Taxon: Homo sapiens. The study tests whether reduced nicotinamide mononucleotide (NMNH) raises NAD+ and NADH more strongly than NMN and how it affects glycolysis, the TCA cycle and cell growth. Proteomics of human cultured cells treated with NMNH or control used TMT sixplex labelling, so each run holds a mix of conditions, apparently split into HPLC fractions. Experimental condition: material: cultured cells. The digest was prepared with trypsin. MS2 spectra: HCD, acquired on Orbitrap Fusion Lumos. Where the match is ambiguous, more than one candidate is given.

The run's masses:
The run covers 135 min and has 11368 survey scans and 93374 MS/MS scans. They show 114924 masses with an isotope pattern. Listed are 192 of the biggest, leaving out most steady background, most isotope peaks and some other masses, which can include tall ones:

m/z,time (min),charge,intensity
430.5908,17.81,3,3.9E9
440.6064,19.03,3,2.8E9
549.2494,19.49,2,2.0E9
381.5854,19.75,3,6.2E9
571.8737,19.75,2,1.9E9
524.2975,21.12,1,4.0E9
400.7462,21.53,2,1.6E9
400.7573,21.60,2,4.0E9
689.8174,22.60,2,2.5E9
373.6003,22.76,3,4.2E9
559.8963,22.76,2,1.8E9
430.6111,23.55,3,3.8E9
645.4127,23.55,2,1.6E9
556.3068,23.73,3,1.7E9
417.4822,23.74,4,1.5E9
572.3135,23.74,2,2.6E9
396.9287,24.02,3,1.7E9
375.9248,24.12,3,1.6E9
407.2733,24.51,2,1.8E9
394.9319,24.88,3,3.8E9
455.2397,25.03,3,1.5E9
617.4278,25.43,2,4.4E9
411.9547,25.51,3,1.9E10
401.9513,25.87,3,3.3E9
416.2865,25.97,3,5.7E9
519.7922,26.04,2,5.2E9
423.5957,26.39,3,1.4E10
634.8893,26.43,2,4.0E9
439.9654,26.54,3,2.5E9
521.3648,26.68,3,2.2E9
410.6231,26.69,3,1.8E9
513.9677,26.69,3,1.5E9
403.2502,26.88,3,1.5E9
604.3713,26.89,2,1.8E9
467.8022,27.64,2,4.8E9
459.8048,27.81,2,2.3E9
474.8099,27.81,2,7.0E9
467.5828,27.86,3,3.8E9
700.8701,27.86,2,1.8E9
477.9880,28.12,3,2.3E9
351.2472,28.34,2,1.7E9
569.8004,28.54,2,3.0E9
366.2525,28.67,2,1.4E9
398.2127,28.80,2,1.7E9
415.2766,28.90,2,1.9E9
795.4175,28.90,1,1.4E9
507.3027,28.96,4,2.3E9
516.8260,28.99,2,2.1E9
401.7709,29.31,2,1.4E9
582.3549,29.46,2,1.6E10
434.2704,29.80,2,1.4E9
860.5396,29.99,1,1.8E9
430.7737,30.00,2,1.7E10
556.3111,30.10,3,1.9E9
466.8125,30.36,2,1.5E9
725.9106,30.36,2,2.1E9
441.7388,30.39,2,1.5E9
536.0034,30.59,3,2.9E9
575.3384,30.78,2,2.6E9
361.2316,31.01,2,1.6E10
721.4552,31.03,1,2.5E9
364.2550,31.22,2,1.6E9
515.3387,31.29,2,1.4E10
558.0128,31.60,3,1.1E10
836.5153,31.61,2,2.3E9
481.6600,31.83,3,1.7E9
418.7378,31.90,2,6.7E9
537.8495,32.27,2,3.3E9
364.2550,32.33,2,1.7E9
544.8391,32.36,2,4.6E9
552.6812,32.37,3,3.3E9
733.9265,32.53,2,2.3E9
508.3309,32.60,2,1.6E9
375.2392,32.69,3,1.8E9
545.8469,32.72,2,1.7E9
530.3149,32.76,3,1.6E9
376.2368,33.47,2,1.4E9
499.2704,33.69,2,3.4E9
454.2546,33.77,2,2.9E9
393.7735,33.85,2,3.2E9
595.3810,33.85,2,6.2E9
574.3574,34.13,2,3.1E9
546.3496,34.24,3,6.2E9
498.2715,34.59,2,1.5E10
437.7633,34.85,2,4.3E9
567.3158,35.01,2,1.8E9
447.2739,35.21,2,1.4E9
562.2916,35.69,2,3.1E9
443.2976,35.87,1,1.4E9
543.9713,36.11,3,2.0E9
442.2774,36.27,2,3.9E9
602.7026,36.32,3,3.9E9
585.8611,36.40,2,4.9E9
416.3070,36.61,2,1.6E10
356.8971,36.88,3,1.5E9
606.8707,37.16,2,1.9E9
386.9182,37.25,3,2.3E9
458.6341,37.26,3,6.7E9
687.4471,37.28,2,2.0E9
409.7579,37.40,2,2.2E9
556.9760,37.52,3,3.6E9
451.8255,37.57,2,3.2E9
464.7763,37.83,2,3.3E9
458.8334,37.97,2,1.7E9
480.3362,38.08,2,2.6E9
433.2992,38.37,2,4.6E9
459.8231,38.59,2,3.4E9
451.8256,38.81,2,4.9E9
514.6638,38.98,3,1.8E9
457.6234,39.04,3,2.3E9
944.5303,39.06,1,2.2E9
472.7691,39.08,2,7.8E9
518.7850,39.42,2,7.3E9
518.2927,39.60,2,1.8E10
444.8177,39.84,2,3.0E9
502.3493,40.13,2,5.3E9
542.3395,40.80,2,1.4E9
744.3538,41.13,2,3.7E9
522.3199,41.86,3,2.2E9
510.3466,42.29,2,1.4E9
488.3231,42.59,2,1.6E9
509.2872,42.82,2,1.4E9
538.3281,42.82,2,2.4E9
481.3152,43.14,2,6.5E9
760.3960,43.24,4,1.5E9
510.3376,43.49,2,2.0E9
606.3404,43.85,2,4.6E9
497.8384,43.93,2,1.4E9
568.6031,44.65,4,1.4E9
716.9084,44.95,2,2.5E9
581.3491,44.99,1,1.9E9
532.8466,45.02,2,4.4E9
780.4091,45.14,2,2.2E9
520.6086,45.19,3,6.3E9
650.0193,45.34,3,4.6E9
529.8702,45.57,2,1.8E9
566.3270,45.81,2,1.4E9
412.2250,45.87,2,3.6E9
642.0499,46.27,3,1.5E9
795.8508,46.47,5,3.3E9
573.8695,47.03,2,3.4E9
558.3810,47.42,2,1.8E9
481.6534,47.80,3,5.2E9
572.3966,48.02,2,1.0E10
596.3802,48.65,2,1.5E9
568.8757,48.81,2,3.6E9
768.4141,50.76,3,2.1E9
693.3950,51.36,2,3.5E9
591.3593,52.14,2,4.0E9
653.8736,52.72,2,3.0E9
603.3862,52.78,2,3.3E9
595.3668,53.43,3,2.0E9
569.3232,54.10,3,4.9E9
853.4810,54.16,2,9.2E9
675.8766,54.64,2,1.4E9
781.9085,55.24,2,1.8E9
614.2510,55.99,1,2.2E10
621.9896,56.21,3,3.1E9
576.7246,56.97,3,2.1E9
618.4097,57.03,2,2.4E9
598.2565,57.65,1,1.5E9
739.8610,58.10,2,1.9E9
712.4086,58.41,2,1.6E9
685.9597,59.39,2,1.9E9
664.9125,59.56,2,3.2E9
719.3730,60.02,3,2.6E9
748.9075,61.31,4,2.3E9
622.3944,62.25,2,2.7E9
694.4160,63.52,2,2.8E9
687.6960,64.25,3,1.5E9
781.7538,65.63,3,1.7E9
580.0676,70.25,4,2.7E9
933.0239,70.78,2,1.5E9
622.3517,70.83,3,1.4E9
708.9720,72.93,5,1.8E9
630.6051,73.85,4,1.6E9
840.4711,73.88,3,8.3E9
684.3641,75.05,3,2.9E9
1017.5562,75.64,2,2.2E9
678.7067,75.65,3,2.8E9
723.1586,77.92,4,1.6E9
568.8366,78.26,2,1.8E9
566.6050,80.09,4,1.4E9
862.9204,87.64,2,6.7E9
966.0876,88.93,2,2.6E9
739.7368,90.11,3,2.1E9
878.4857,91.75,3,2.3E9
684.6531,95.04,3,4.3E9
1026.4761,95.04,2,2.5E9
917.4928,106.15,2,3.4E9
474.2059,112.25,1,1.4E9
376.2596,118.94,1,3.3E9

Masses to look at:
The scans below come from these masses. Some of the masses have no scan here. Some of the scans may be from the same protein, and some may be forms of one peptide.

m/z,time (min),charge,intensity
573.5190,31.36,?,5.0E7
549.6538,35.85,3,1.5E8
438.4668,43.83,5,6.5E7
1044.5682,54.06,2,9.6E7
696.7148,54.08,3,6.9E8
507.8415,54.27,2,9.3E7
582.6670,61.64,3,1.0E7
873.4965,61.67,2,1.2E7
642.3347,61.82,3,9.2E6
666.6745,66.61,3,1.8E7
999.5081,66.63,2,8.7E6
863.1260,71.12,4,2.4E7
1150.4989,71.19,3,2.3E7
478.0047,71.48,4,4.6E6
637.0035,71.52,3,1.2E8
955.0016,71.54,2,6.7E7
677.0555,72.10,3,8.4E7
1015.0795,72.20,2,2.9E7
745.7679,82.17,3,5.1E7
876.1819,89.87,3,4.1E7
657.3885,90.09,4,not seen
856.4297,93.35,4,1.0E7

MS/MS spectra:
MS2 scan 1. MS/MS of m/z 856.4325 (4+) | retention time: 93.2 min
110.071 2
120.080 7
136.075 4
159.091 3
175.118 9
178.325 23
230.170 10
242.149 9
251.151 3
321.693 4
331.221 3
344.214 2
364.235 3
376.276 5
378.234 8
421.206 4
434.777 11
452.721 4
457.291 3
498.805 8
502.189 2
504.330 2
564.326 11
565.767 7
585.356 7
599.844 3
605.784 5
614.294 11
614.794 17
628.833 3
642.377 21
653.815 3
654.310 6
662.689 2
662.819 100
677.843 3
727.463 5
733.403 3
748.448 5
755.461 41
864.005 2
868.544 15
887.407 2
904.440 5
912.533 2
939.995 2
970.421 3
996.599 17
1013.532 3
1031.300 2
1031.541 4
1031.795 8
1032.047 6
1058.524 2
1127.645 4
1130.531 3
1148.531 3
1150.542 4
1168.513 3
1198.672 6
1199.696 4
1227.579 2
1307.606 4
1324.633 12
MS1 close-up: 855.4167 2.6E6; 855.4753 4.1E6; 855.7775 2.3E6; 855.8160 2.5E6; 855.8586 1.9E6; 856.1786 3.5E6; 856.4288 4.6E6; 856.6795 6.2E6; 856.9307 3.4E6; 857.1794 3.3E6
Best hit: [TMT6plex]-NLQGLLQMAITAGSEEPDPPPEPMSEERR as its M+1 isotope
Probability correct: 0.99
Ion assignments:
y_11^2+: 662.819
b_5: 755.461
b_4: 642.377
b_7: 996.599
y_10^2+ isotope: 614.794
b_6: 868.544
y_11: 1324.633
y_10^2+: 614.294
whole tag: 230.170
internal LQ: 242.149
y_1: 175.118
y_9^2+: 565.767
b_3: 585.356
b_9: 1198.672
y_11-NH3^2+: 654.310
a_5: 727.463
y_10-NH3^2+: 605.784
y_11-NH3: 1307.606
y_7^2+: 452.721
internal PPPE: 421.206
b_8: 1127.645
y_11-H2O^2+: 653.815
y_2: 331.221
y_9: 1130.531
y_10: 1227.579
y_7-NH3: 887.407
b_1: 344.214

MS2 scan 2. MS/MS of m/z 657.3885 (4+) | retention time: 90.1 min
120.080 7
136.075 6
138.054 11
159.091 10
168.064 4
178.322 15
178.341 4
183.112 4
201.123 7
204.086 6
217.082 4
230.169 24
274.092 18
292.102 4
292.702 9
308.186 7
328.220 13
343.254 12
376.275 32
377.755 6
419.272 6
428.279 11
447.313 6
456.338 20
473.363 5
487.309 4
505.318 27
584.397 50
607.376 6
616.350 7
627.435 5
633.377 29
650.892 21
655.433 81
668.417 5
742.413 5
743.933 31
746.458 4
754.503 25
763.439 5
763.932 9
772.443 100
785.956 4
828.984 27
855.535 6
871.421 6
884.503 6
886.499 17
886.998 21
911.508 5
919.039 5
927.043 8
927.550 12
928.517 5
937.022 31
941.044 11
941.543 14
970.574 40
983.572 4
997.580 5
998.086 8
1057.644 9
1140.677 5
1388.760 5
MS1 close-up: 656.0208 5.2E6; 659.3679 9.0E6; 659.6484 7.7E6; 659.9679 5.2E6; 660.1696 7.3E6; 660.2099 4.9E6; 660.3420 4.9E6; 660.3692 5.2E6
Best hit: [TMT6plex]-LLQAVTDLGWSRPTLIQEK[TMT6plex]
Probability correct: 0.99
Ion assignments:
y_11^2+: 772.443
b_4: 655.433
b_3: 584.397
b_7: 970.574
y_1: 376.275
y_14^2+: 937.022
y_10^2+: 743.933
y_3: 633.377
y_12^2+: 828.984
y_2: 505.318
b_5: 754.503
whole tag: 230.169
y_13^2+ isotope: 886.998
y_9^2+: 650.892
b_2: 456.338
y_13^2+: 886.499
b_15^2+ isotope: 941.543
internal TLI: 328.220
b_1: 343.254
b_15^2+: 941.044
W immonium: 159.091
y_7: 1057.644
y_11-NH3^2+: 763.932
b_16^2+ isotope: 998.086
y_3-H2O^2+: 308.186
internal VT: 201.123
y_3-NH3: 616.350
y_8^2+: 607.376
b_14^2+: 884.503
b_16^2+: 997.580
y_11-H2O^2+: 763.439
a_4: 627.435
b_9: 1140.677
y_14-NH3^2+: 928.517
internal TD: 217.082
y_4: 746.458
internal VT-H2O: 183.112
y_2-H2O: 487.309

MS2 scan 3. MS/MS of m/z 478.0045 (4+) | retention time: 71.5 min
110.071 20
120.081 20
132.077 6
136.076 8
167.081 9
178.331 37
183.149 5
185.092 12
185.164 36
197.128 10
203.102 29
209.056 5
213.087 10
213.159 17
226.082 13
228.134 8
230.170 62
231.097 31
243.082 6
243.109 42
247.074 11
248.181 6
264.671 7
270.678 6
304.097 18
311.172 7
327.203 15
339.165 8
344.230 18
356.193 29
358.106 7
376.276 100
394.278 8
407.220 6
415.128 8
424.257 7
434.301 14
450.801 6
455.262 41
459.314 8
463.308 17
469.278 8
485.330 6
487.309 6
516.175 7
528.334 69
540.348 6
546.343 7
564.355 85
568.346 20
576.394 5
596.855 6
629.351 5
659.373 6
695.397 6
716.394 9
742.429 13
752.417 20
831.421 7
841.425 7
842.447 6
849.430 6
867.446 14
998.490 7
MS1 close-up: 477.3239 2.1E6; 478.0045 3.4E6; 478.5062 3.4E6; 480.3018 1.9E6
Best hit: VINQILTEMDGMSTK[TMT6plex]
Probability correct: 0.99
Ion assignments:
y_1: 376.276
y_3: 564.355
whole tag: 230.170
b_4: 455.262
a_2: 185.164
internal INQ: 356.193
b_5: 568.346
y_5: 752.417
internal MDG: 304.097
b_2: 213.159
b_3: 327.203
y_6: 867.446
internal INQI: 469.278
y_2-H2O: 459.314
y_7: 998.490
y_3-H2O: 546.343
a_5: 540.348
y_6-H2O: 849.430
y_4: 695.397

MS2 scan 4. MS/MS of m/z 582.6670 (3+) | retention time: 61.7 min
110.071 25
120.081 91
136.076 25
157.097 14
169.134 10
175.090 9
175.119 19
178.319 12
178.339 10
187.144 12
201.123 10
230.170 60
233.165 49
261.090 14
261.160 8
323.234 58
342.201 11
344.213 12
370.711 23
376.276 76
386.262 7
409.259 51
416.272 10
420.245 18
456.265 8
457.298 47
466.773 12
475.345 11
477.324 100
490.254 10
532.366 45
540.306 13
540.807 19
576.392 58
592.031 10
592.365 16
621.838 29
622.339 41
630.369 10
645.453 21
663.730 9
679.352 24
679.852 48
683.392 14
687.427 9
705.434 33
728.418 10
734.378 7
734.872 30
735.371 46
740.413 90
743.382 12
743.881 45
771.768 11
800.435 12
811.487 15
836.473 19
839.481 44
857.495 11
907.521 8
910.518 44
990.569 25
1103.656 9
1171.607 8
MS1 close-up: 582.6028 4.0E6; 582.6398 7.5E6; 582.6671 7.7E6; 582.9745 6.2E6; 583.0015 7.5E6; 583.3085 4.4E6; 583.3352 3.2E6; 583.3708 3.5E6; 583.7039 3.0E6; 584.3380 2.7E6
Best hit: [TMT6plex]-NLPEGVAMEVTK[TMT6plex]
Probability correct: 0.99
Ion assignments:
y_2: 477.324
b_5: 740.413
y_1: 376.276
whole tag: 230.170
y_3: 576.392
b_2: 457.298
b_6: 839.481
b_7: 910.518
y_4: 705.434
y_5: 836.473
a_6: 811.487
b_4: 683.392
b_1: 344.213
y_4-H2O: 687.427
y_6: 907.521

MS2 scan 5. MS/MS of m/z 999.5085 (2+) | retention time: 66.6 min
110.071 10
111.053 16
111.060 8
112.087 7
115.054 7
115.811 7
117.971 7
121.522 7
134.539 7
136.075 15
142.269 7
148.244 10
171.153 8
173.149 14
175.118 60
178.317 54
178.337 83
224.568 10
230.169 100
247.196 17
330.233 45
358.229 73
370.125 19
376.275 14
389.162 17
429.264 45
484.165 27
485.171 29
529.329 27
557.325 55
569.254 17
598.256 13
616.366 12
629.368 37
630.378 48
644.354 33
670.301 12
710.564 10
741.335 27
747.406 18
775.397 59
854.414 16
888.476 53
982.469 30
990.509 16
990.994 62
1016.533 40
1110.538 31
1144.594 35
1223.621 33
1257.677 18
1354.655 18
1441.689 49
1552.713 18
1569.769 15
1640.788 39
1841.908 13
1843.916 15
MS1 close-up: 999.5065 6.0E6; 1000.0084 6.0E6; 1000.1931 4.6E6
Best hit: [TMT6plex]-QAQSMIQQLATYC[Carbamidomethyl]AR
Probability correct: 0.99
Ion assignments:
whole tag: 230.169
b_1: 358.229
parent-NH3^2+: 990.994
y_1: 175.118
b_5: 775.397
b_3: 557.325
b_6: 888.476
y_12: 1441.689
a_1: 330.233
b_2: 429.264
b_7: 1016.533
y_14: 1640.788
b_8: 1144.594
b_4: 644.354
y_10: 1223.621
y_9: 1110.538
y_8: 982.469
y_6: 741.335
a_3: 529.329
b_9: 1257.677
y_11: 1354.655
y_13-NH3: 1552.713
y_3-NH3: 389.162
y_4: 569.254
parent-H2O^2+: 990.509
y_7: 854.414
y_13: 1569.769
Y immonium: 136.075
y_5: 670.301
R-NH3 immonium: 112.087

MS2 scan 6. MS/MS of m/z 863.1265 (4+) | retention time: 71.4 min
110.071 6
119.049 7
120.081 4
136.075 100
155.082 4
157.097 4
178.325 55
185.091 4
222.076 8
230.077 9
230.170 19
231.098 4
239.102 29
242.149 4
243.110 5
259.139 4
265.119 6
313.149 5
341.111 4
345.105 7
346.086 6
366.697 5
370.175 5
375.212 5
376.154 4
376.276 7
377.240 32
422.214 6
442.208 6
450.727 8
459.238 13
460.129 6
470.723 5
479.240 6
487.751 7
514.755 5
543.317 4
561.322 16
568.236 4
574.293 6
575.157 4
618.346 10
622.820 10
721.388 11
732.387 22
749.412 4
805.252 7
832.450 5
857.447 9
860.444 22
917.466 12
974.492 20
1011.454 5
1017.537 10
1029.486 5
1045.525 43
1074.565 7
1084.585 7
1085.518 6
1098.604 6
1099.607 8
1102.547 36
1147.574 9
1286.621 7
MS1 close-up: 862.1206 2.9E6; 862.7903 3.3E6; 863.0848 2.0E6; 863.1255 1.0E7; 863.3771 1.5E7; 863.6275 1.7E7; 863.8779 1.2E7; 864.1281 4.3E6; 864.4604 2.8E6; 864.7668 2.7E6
Best hit: [TMT6plex]-FPSGNQGGAGPSQGSGGGTGGSVYTEDNDDDLYG
Probability correct: 0.90
Ion assignments:
Y immonium: 136.075
b_9: 1045.525
b_10: 1102.547
b_1: 377.240
y_2: 239.102
b_5: 732.387
b_6: 860.444
b_8: 974.492
whole tag: 230.170
b_3: 561.322
b_7: 917.466
a_9: 1017.537
b_4: 618.346
internal DN: 230.077
b_12: 1286.621
internal DND: 345.105
internal DNDD: 460.129
b_10-NH3: 1085.518
internal DDD: 346.086
internal YT: 265.119
internal PSQ: 313.149
internal GPSQ: 370.175
internal NQ: 243.110
a_6: 832.450
internal PS-CO: 157.097
F immonium: 120.081
b_3-H2O: 543.317
internal TE: 231.098
internal PS: 185.091
internal GP: 155.082

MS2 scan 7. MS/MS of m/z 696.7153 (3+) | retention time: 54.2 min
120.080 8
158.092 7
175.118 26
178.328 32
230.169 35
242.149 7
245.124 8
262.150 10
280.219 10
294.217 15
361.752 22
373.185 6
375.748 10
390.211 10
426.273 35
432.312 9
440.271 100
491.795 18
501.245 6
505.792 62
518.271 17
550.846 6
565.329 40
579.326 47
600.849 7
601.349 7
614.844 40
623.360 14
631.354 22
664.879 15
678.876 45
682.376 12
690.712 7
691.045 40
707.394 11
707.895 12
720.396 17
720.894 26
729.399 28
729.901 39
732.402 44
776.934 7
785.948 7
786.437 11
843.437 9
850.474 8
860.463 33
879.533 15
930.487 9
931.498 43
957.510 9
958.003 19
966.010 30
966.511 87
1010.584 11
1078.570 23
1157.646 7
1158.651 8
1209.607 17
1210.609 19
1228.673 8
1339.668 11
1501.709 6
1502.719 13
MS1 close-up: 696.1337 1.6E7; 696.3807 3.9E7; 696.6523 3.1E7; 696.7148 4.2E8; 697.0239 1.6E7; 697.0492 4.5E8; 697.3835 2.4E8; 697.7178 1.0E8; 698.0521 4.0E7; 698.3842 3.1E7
Best hit: [TMT6plex]-K[TMT6plex]YEMFAQTLQQSR
Probability correct: 0.99
Ion assignments:
b_3^2+: 440.271
b_4^2+: 505.792
b_5^2+: 579.326
b_7^2+: 678.876
y_6: 732.402
y_8: 931.498
parent-NH3^3+: 691.045
b_6^2+: 614.844
b_8^2+ isotope: 729.901
whole tag: 230.169
y_7: 860.463
b_8^2+: 729.399
b_8-NH3^2+: 720.894
y_1: 175.118
y_9: 1078.570
y_5: 631.354
y_10 isotope: 1210.609
b_8-H2O^2+: 720.396
y_4: 518.271
y_10: 1209.607
b_3: 879.533
b_1^2+: 294.217
b_4: 1010.584
y_3: 390.211
y_2: 262.150
b_2^2+: 375.748
y_7-NH3: 843.437
b_12^2+: 957.510
b_6: 1228.673
y_2-NH3: 245.124
F immonium: 120.080
b_5 isotope: 1158.651
y_1-NH3: 158.092
internal LQ: 242.149
b_9-H2O^2+: 776.934
b_5: 1157.646
b_9^2+: 785.948
parent-H2O^3+: 690.712
y_12: 1501.709
y_4-NH3: 501.245
y_3-NH3: 373.185

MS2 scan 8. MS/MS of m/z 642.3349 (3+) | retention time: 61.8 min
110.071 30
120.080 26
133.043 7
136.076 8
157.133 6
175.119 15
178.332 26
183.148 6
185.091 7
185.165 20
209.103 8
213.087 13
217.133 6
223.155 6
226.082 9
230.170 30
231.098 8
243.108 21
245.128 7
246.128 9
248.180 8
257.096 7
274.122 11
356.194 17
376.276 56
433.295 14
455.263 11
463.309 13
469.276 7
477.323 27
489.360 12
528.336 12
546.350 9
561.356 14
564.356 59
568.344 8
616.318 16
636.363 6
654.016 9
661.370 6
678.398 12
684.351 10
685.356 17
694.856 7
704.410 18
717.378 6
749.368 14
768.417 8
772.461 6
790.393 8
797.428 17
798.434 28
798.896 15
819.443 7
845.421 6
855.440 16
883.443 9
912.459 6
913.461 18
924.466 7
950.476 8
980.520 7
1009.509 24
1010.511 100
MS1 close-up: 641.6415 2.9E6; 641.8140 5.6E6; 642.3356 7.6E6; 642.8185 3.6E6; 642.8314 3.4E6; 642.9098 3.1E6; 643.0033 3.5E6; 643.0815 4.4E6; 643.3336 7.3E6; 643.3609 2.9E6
Against scan 3, the neutral mass is about 15.99 Da heavier. Recurring here: scan 3's b_4, b_5, y_1 and y_3. Moved by the same mass: scan 3's y_5 to 768.417, y_6 to 883.443.
Best hit: VINQILTEMDGM[Oxidation]STK[TMT6plex]
Probability correct: 0.98
Ion assignments:
y_3: 564.356
y_1: 376.276
whole tag: 230.170
y_2: 477.323
a_2: 185.165
y_14^2+: 913.461
y_5-CH4SO: 704.410
y_4^2+: 356.194
b_4: 455.263
y_3-H2O: 546.350
y_6: 883.443
b_5: 568.344
y_7-CH4SO: 950.476
y_5: 768.417
y_6-CH4SO: 819.443
internal INQI: 469.276

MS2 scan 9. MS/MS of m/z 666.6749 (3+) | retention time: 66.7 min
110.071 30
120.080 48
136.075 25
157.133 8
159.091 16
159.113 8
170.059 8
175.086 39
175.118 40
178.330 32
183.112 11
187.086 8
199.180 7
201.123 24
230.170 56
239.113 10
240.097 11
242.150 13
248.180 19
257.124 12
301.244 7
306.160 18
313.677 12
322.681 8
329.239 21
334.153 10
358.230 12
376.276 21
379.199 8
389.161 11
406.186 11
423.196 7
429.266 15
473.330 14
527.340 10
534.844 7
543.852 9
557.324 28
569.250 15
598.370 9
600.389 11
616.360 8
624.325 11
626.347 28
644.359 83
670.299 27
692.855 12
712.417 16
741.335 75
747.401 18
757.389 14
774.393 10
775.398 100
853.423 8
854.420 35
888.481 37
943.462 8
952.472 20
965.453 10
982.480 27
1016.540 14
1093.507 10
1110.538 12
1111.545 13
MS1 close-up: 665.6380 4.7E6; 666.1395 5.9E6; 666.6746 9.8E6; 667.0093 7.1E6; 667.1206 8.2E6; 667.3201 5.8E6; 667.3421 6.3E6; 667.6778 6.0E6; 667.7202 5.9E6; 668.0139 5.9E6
The same neutral mass as scan 5, at another charge and at about the same time. Shared peaks include scan 5's b_7, y_1, y_4, y_5, y_6, y_7, y_8 and y_9.
Best hit: [TMT6plex]-QAQSMIQQLATYC[Carbamidomethyl]AR
Probability correct: 0.99
Ion assignments:
b_5: 775.398
b_4: 644.359
y_6: 741.335
whole tag: 230.170
y_1: 175.118
b_6: 888.481
y_7: 854.420
b_4-H2O: 626.347
b_3: 557.324
y_5: 670.299
y_8: 982.480
Y immonium: 136.075
a_5: 747.401
y_4: 569.250
b_2: 429.266
b_5-H2O: 757.389
b_7: 1016.540
internal IQ: 242.150
y_9 isotope: 1111.545
b_1: 358.230
y_9: 1110.538
internal QQ: 257.124
y_3: 406.186
y_3-NH3: 389.161
y_8-NH3: 965.453
y_9-NH3: 1093.507
a_4: 616.360

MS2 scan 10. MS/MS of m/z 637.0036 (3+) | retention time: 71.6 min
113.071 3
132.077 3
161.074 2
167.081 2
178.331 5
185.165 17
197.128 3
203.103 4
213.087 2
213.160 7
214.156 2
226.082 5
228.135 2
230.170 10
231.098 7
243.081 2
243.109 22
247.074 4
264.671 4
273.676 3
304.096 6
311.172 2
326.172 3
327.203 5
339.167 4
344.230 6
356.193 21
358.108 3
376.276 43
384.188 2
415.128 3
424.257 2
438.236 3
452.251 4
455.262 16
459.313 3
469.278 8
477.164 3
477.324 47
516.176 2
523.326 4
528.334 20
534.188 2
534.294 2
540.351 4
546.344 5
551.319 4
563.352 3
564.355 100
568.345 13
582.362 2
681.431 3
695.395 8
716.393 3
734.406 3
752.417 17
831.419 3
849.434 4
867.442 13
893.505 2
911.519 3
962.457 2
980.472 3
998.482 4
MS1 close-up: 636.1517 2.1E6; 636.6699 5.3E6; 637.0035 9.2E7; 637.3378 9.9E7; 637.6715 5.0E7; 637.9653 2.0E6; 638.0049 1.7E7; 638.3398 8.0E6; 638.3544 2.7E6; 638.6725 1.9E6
Same neutral mass as scan 3, at another charge and at about the same time. Recurring here: that scan's b_4, b_5, y_1, y_3, y_4, y_5, y_6 and y_7.
Best hit: VINQILTEMDGMSTK[TMT6plex]
Probability correct: 0.99
Ion assignments:
y_3: 564.355
y_2: 477.324
y_1: 376.276
internal NQ: 243.109
internal INQ: 356.193
y_5: 752.417
a_2: 185.165
b_4: 455.262
b_5: 568.345
y_6: 867.442
whole tag: 230.170
y_4: 695.395
internal INQI: 469.278
b_2: 213.160
internal TE: 231.098
internal MDG: 304.096
y_3-H2O: 546.344
b_3: 327.203
y_7: 998.482
y_6-H2O: 849.434
b_5-NH3: 551.319
internal MD: 247.074
internal TE-CO: 203.103
a_5: 540.351
y_5-H2O: 734.406
y_3-H2O^2+: 273.676
internal TEMD: 477.164
y_2-H2O: 459.313
y_7-H2O: 980.472
b_8: 911.519
b_4-NH3: 438.236
b_6: 681.431
b_8-H2O: 893.505
internal TE-H2O: 213.087
internal IN: 228.135

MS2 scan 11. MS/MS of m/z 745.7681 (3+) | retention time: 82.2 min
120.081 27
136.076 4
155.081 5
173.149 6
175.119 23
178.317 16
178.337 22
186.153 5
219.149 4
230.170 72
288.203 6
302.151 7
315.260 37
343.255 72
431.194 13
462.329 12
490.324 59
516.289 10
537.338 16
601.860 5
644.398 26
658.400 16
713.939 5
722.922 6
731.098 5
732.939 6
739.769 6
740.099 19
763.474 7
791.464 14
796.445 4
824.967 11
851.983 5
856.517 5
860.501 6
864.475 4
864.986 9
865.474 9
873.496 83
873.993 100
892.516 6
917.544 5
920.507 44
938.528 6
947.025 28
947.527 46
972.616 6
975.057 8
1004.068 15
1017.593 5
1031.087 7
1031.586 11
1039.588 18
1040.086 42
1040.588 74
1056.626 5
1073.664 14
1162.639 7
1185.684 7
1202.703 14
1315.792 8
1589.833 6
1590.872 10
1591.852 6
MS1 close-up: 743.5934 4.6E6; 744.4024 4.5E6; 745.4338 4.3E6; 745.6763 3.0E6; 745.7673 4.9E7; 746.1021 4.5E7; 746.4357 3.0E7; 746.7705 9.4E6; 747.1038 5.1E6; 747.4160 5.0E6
Best hit: [TMT6plex]-LFPGFEIETVK[TMT6plex]NNLR
Probability correct: 0.99
Ion assignments:
y_13^2+ isotope: 873.993
y_13^2+: 873.496
whole tag: 230.170
b_1: 343.255
b_2: 490.324
y_14^2+ isotope: 947.527
b_6: 920.507
a_1: 315.260
y_14^2+: 947.025
F immonium: 120.081
b_4: 644.398
y_1: 175.119
parent-NH3^3+: 740.099
y_7^2+: 537.338
y_9^2+: 658.400
y_8: 1202.703
y_7: 1073.664
b_5: 791.464
internal PGFE: 431.194
a_2: 462.329
y_12^2+: 824.967
b_14^2+ isotope: 1031.586
y_4: 516.289
y_13-NH3^2+: 864.986
y_9: 1315.792
b_14^2+: 1031.087
b_8: 1162.639
a_5: 763.474
internal FPG: 302.151
y_8-NH3: 1185.684
a_6: 892.516
parent-H2O^3+: 739.769
b_11^2+: 860.501
y_10^2+: 722.922
y_6: 972.616
y_2: 288.203
y_5-NH3: 856.517
y_8^2+: 601.860
y_7-NH3: 1056.626
internal PG: 155.081
y_11^2+: 796.445
y_13-H2O^2+: 864.475

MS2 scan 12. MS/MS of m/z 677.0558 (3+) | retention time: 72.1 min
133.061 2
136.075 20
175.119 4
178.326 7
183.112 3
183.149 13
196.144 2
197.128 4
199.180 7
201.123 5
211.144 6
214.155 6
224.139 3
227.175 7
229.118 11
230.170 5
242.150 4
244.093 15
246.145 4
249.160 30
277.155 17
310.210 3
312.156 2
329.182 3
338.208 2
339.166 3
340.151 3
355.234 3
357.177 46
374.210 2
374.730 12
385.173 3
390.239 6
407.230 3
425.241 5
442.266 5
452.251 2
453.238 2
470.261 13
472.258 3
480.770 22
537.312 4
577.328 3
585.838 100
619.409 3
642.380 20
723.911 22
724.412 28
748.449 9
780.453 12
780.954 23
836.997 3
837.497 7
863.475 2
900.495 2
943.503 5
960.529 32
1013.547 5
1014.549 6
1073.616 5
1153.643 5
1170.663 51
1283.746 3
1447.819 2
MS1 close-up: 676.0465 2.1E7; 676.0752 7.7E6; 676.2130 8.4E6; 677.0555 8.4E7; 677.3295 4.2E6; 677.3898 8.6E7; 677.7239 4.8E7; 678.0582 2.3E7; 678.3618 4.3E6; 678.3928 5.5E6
Best hit: LDQLIYIPLPDEK[TMT6plex]SR
Probability correct: 0.99
Ion assignments:
y_8^2+: 585.838
y_8: 1170.663
b_3: 357.177
y_6: 960.529
internal IY-CO: 249.160
y_10^2+ isotope: 724.412
y_6^2+: 480.770
y_10^2+: 723.911
y_9^2+: 642.380
Y immonium: 136.075
internal IY: 277.155
internal DQ: 244.093
internal IP-CO: 183.149
b_4: 470.261
y_4^2+: 374.730
y_11^2+: 780.453
b_2: 229.118
y_4: 748.449
internal LI: 227.175
internal LI-CO: 199.180
internal QL-CO: 214.155
internal LIY: 390.239
internal IP: 211.144
y_7: 1073.616
a_4: 442.266
y_6-NH3: 943.503
a_2: 201.123
y_8-NH3: 1153.643
whole tag: 230.170
internal QL: 242.150
y_7^2+: 537.312
y_1: 175.119
b_3-H2O: 339.166
internal QLI: 355.234
y_3: 619.409
b_3-NH3: 340.151
y_6-NH3^2+: 472.258
y_3^2+: 310.210
y_9: 1283.746
y_12^2+: 836.997
y_8-NH3^2+: 577.328
a_3: 329.182
y_5: 863.475
b_4-NH3: 453.238
internal YIP: 374.210
b_4-H2O: 452.251

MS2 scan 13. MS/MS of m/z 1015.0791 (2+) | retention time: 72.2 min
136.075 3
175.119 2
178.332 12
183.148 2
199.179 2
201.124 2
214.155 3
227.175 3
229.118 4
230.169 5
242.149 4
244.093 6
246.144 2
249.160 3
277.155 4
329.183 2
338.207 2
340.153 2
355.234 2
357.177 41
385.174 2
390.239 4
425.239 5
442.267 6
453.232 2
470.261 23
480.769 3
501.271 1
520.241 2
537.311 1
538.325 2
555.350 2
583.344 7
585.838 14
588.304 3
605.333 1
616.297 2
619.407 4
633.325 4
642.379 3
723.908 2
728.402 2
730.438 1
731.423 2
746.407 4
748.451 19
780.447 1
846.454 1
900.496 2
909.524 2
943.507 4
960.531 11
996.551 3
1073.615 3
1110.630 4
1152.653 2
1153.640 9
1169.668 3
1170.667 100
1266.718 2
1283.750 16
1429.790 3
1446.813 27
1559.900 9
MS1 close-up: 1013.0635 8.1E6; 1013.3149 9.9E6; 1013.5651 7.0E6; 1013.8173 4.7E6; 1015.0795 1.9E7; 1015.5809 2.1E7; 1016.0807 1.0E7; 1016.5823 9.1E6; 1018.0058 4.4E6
The same neutral mass as scan 12, in a different charge state and at about the same time. Shared peaks include that scan's y_7, y_7^2+, y_8, y_8^2+, y_9, y_9^2+, y_10^2+ and y_11^2+.
Best hit: LDQLIYIPLPDEK[TMT6plex]SR
Probability correct: 0.99
Ion assignments:
y_8: 1170.667
b_3: 357.177
y_10: 1446.813
b_4: 470.261
y_4: 748.451
y_9: 1283.750
y_8^2+: 585.838
y_6: 960.531
y_11: 1559.900
y_8-NH3: 1153.640
b_5: 583.344
internal DQ: 244.093
a_4: 442.267
whole tag: 230.169
b_6: 746.407
y_6-NH3: 943.507
b_2: 229.118
y_3: 619.407
internal LIY: 390.239
internal QL: 242.149
internal IY: 277.155
internal IY-CO: 249.160
Y immonium: 136.075
y_7: 1073.615
internal LI: 227.175
y_9^2+: 642.379
y_10-NH3: 1429.790
internal QL-CO: 214.155
y_4-NH3: 731.423
y_10^2+: 723.908
y_8-H2O: 1152.653
a_3: 329.183
internal QLI: 355.234
a_5: 555.350
b_6-H2O: 728.402
internal LI-CO: 199.179
internal PLPDEK[TMT6plex]: 909.524
b_4-NH3: 453.232
b_3-NH3: 340.153
y_1: 175.119
a_2: 201.124
y_9-NH3: 1266.718
y_5-NH3: 846.454
y_4-H2O: 730.438
y_11^2+: 780.447
y_7^2+: 537.311

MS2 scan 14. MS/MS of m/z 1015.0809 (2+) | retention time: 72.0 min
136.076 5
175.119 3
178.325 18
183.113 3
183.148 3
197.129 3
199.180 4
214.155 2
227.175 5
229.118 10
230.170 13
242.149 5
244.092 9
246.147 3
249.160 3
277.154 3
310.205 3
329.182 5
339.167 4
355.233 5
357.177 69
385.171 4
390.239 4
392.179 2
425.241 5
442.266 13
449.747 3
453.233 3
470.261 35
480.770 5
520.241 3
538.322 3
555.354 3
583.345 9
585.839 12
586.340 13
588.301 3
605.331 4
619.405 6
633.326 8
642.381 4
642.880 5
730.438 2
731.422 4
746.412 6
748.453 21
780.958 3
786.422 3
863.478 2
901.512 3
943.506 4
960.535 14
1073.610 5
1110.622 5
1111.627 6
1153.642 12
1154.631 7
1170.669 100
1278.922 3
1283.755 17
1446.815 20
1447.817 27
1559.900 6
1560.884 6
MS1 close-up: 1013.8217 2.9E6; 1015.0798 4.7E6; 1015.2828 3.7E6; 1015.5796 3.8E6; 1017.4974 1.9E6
The same neutral mass as scan 12, in a different charge state and at about the same time. Recurring here: scan 12's y_4, y_5, y_6, y_7, y_8, y_8^2+, y_9 and y_9^2+.
Best hit: LDQLIYIPLPDEK[TMT6plex]SR
Probability correct: 0.99
Ion assignments:
y_8: 1170.669
b_3: 357.177
b_4: 470.261
y_10 isotope: 1447.817
y_4: 748.453
y_10: 1446.815
y_9: 1283.755
y_6: 960.535
y_8^2+ isotope: 586.340
a_4: 442.266
whole tag: 230.170
y_8-NH3: 1153.642
y_8^2+: 585.839
b_2: 229.118
internal DQ: 244.092
b_5: 583.345
y_11: 1559.900
y_3: 619.405
b_6: 746.412
internal QLI: 355.233
a_3: 329.182
internal QL: 242.149
internal LI: 227.175
Y immonium: 136.076
y_7: 1073.610
y_9^2+ isotope: 642.880
y_6-NH3: 943.506
internal LIY: 390.239
y_9^2+: 642.381
internal LI-CO: 199.180
b_3-H2O: 339.167
y_4-NH3: 731.422
internal IY-CO: 249.160
internal IY: 277.154
internal PDEK[TMT6plex]S: 786.422
a_5: 555.354
b_4-NH3: 453.233
y_1: 175.119
internal QL-CO: 214.155
y_4-H2O: 730.438
y_5: 863.478

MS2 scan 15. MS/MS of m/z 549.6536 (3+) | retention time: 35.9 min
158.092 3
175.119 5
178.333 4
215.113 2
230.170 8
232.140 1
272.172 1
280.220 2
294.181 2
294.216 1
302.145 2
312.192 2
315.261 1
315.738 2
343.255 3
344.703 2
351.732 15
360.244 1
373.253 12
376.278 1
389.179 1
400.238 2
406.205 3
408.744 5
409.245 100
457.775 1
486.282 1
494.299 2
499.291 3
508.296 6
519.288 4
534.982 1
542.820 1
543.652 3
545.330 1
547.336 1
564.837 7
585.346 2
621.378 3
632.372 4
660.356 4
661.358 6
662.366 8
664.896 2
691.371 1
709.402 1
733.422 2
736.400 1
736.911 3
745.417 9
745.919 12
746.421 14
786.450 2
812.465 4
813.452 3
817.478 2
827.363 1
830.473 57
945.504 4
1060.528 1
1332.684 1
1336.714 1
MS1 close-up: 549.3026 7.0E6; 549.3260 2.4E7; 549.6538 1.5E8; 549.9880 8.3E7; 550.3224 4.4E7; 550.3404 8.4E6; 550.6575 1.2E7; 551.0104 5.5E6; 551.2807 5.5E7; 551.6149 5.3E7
Best hit: [TMT6plex]-K[TMT6plex]DDPTLLSSGR
Probability correct: 0.99
Ion assignments:
b_3^2+: 409.245
y_8: 830.473
b_2^2+: 351.732
whole tag: 230.170
b_6^2+: 564.837
b_5^2+: 508.296
y_1: 175.119
y_6: 632.372
y_9: 945.504
y_8-H2O: 812.465
y_5: 519.288
b_7^2+: 621.378
parent-H2O^3+: 543.652
y_4: 406.205
y_1-NH3: 158.092
y_8-NH3: 813.452
b_5-H2O^2+: 499.291
b_8^2+: 664.896
b_3: 817.478
b_3-H2O^2+: 400.238
internal PTL: 312.192
y_2-NH3: 215.113
internal PTL-H2O: 294.181
y_7: 733.422
y_3-NH3: 302.145
y_4-NH3: 389.179
y_2: 232.140
b_4^2+: 457.775
b_1^2+: 294.216
y_10: 1060.528

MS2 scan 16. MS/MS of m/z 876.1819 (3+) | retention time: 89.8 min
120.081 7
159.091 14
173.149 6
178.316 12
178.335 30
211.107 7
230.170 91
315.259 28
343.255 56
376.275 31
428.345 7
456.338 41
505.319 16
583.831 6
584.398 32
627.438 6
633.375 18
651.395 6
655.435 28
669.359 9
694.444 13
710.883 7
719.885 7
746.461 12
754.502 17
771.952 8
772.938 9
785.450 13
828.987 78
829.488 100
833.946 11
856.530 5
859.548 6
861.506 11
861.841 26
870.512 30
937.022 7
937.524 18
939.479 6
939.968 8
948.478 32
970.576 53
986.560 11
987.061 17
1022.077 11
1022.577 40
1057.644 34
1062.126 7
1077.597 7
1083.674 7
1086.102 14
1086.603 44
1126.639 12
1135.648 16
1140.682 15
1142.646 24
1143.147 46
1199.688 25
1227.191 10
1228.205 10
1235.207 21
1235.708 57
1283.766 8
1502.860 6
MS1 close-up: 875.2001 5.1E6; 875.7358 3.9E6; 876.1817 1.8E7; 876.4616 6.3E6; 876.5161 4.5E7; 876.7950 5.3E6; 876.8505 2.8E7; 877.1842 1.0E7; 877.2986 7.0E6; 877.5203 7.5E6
Same neutral mass as scan 2, in a different charge state and at about the same time. Shared peaks include that scan's b_9, y_1, y_2, y_3, y_4, y_7, y_12^2+ and y_14^2+.
Best hit: [TMT6plex]-LLQAVTDLGWSRPTLIQEK[TMT6plex]
Probability correct: 0.99
Ion assignments:
y_12^2+ isotope: 829.488
whole tag: 230.170
y_12^2+: 828.987
b_1: 343.255
b_7: 970.576
y_18^2+ isotope: 1143.147
b_2: 456.338
y_7: 1057.644
b_3: 584.398
y_1: 376.275
parent-NH3^3+: 870.512
a_1: 315.259
b_4: 655.435
y_18^2+: 1142.646
y_3: 633.375
b_5: 754.502
y_15^2+ isotope: 987.061
y_2: 505.319
b_9: 1140.682
W immonium: 159.091
y_17^2+: 1086.102
b_12^2+: 785.450
y_4: 746.461
y_15^2+: 986.560
y_16^2+: 1022.077
y_17-NH3^2+: 1077.597
y_14^2+: 937.022
a_2: 428.345
y_5: 859.548
a_4: 627.438

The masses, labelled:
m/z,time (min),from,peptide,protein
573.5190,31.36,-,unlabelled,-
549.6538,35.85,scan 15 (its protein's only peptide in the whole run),[TMT6plex]-K[TMT6plex]DDPTLLSSGR,PCMT1 (rests on one peptide)
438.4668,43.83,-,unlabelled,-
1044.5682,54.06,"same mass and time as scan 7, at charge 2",[TMT6plex]-K[TMT6plex]YEMFAQTLQQSR,VCP
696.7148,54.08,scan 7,[TMT6plex]-K[TMT6plex]YEMFAQTLQQSR,VCP
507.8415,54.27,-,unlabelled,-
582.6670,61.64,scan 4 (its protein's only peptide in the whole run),[TMT6plex]-NLPEGVAMEVTK[TMT6plex],MRPS10 (rests on one peptide)
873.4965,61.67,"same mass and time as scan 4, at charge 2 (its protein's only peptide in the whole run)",[TMT6plex]-NLPEGVAMEVTK[TMT6plex],MRPS10 (rests on one peptide)
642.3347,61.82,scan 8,VINQILTEMDGM[Oxidation]STK[TMT6plex],VCP
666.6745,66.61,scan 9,[TMT6plex]-QAQSMIQQLATYC[Carbamidomethyl]AR,DDX56
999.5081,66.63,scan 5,[TMT6plex]-QAQSMIQQLATYC[Carbamidomethyl]AR,DDX56
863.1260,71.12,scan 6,[TMT6plex]-FPSGNQGGAGPSQGSGGGTGGSVYTEDNDDDLYG,VCP
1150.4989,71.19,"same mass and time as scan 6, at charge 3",[TMT6plex]-FPSGNQGGAGPSQGSGGGTGGSVYTEDNDDDLYG,VCP
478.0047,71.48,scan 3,VINQILTEMDGMSTK[TMT6plex],VCP
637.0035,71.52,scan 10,VINQILTEMDGMSTK[TMT6plex],VCP
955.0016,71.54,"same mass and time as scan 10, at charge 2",VINQILTEMDGMSTK[TMT6plex],VCP
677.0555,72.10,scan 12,LDQLIYIPLPDEK[TMT6plex]SR,VCP
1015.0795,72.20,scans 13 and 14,LDQLIYIPLPDEK[TMT6plex]SR,VCP
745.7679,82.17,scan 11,[TMT6plex]-LFPGFEIETVK[TMT6plex]NNLR,ASNS
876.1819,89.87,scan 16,[TMT6plex]-LLQAVTDLGWSRPTLIQEK[TMT6plex],DDX56
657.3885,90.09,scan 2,[TMT6plex]-LLQAVTDLGWSRPTLIQEK[TMT6plex],DDX56
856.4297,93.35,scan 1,[TMT6plex]-NLQGLLQMAITAGSEEPDPPPEPMSEERR as its M+1 isotope,HSPBP1

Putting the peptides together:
- Scans 2, 5, 9 and 16: 2 peptides of Probable ATP-dependent RNA helicase DDX56 (DDX56, Q9NY93). These scans cover residues 18-36 and 97-111 of its 547 residues.
- Scans 3, 6, 7, 8, 10, 12, 13 and 14: 4 peptides of Transitional endoplasmic reticulum ATPase (VCP, P55072). These scans cover residues 600-614, 639-653, 754-766 and 773-806 of its 806 residues.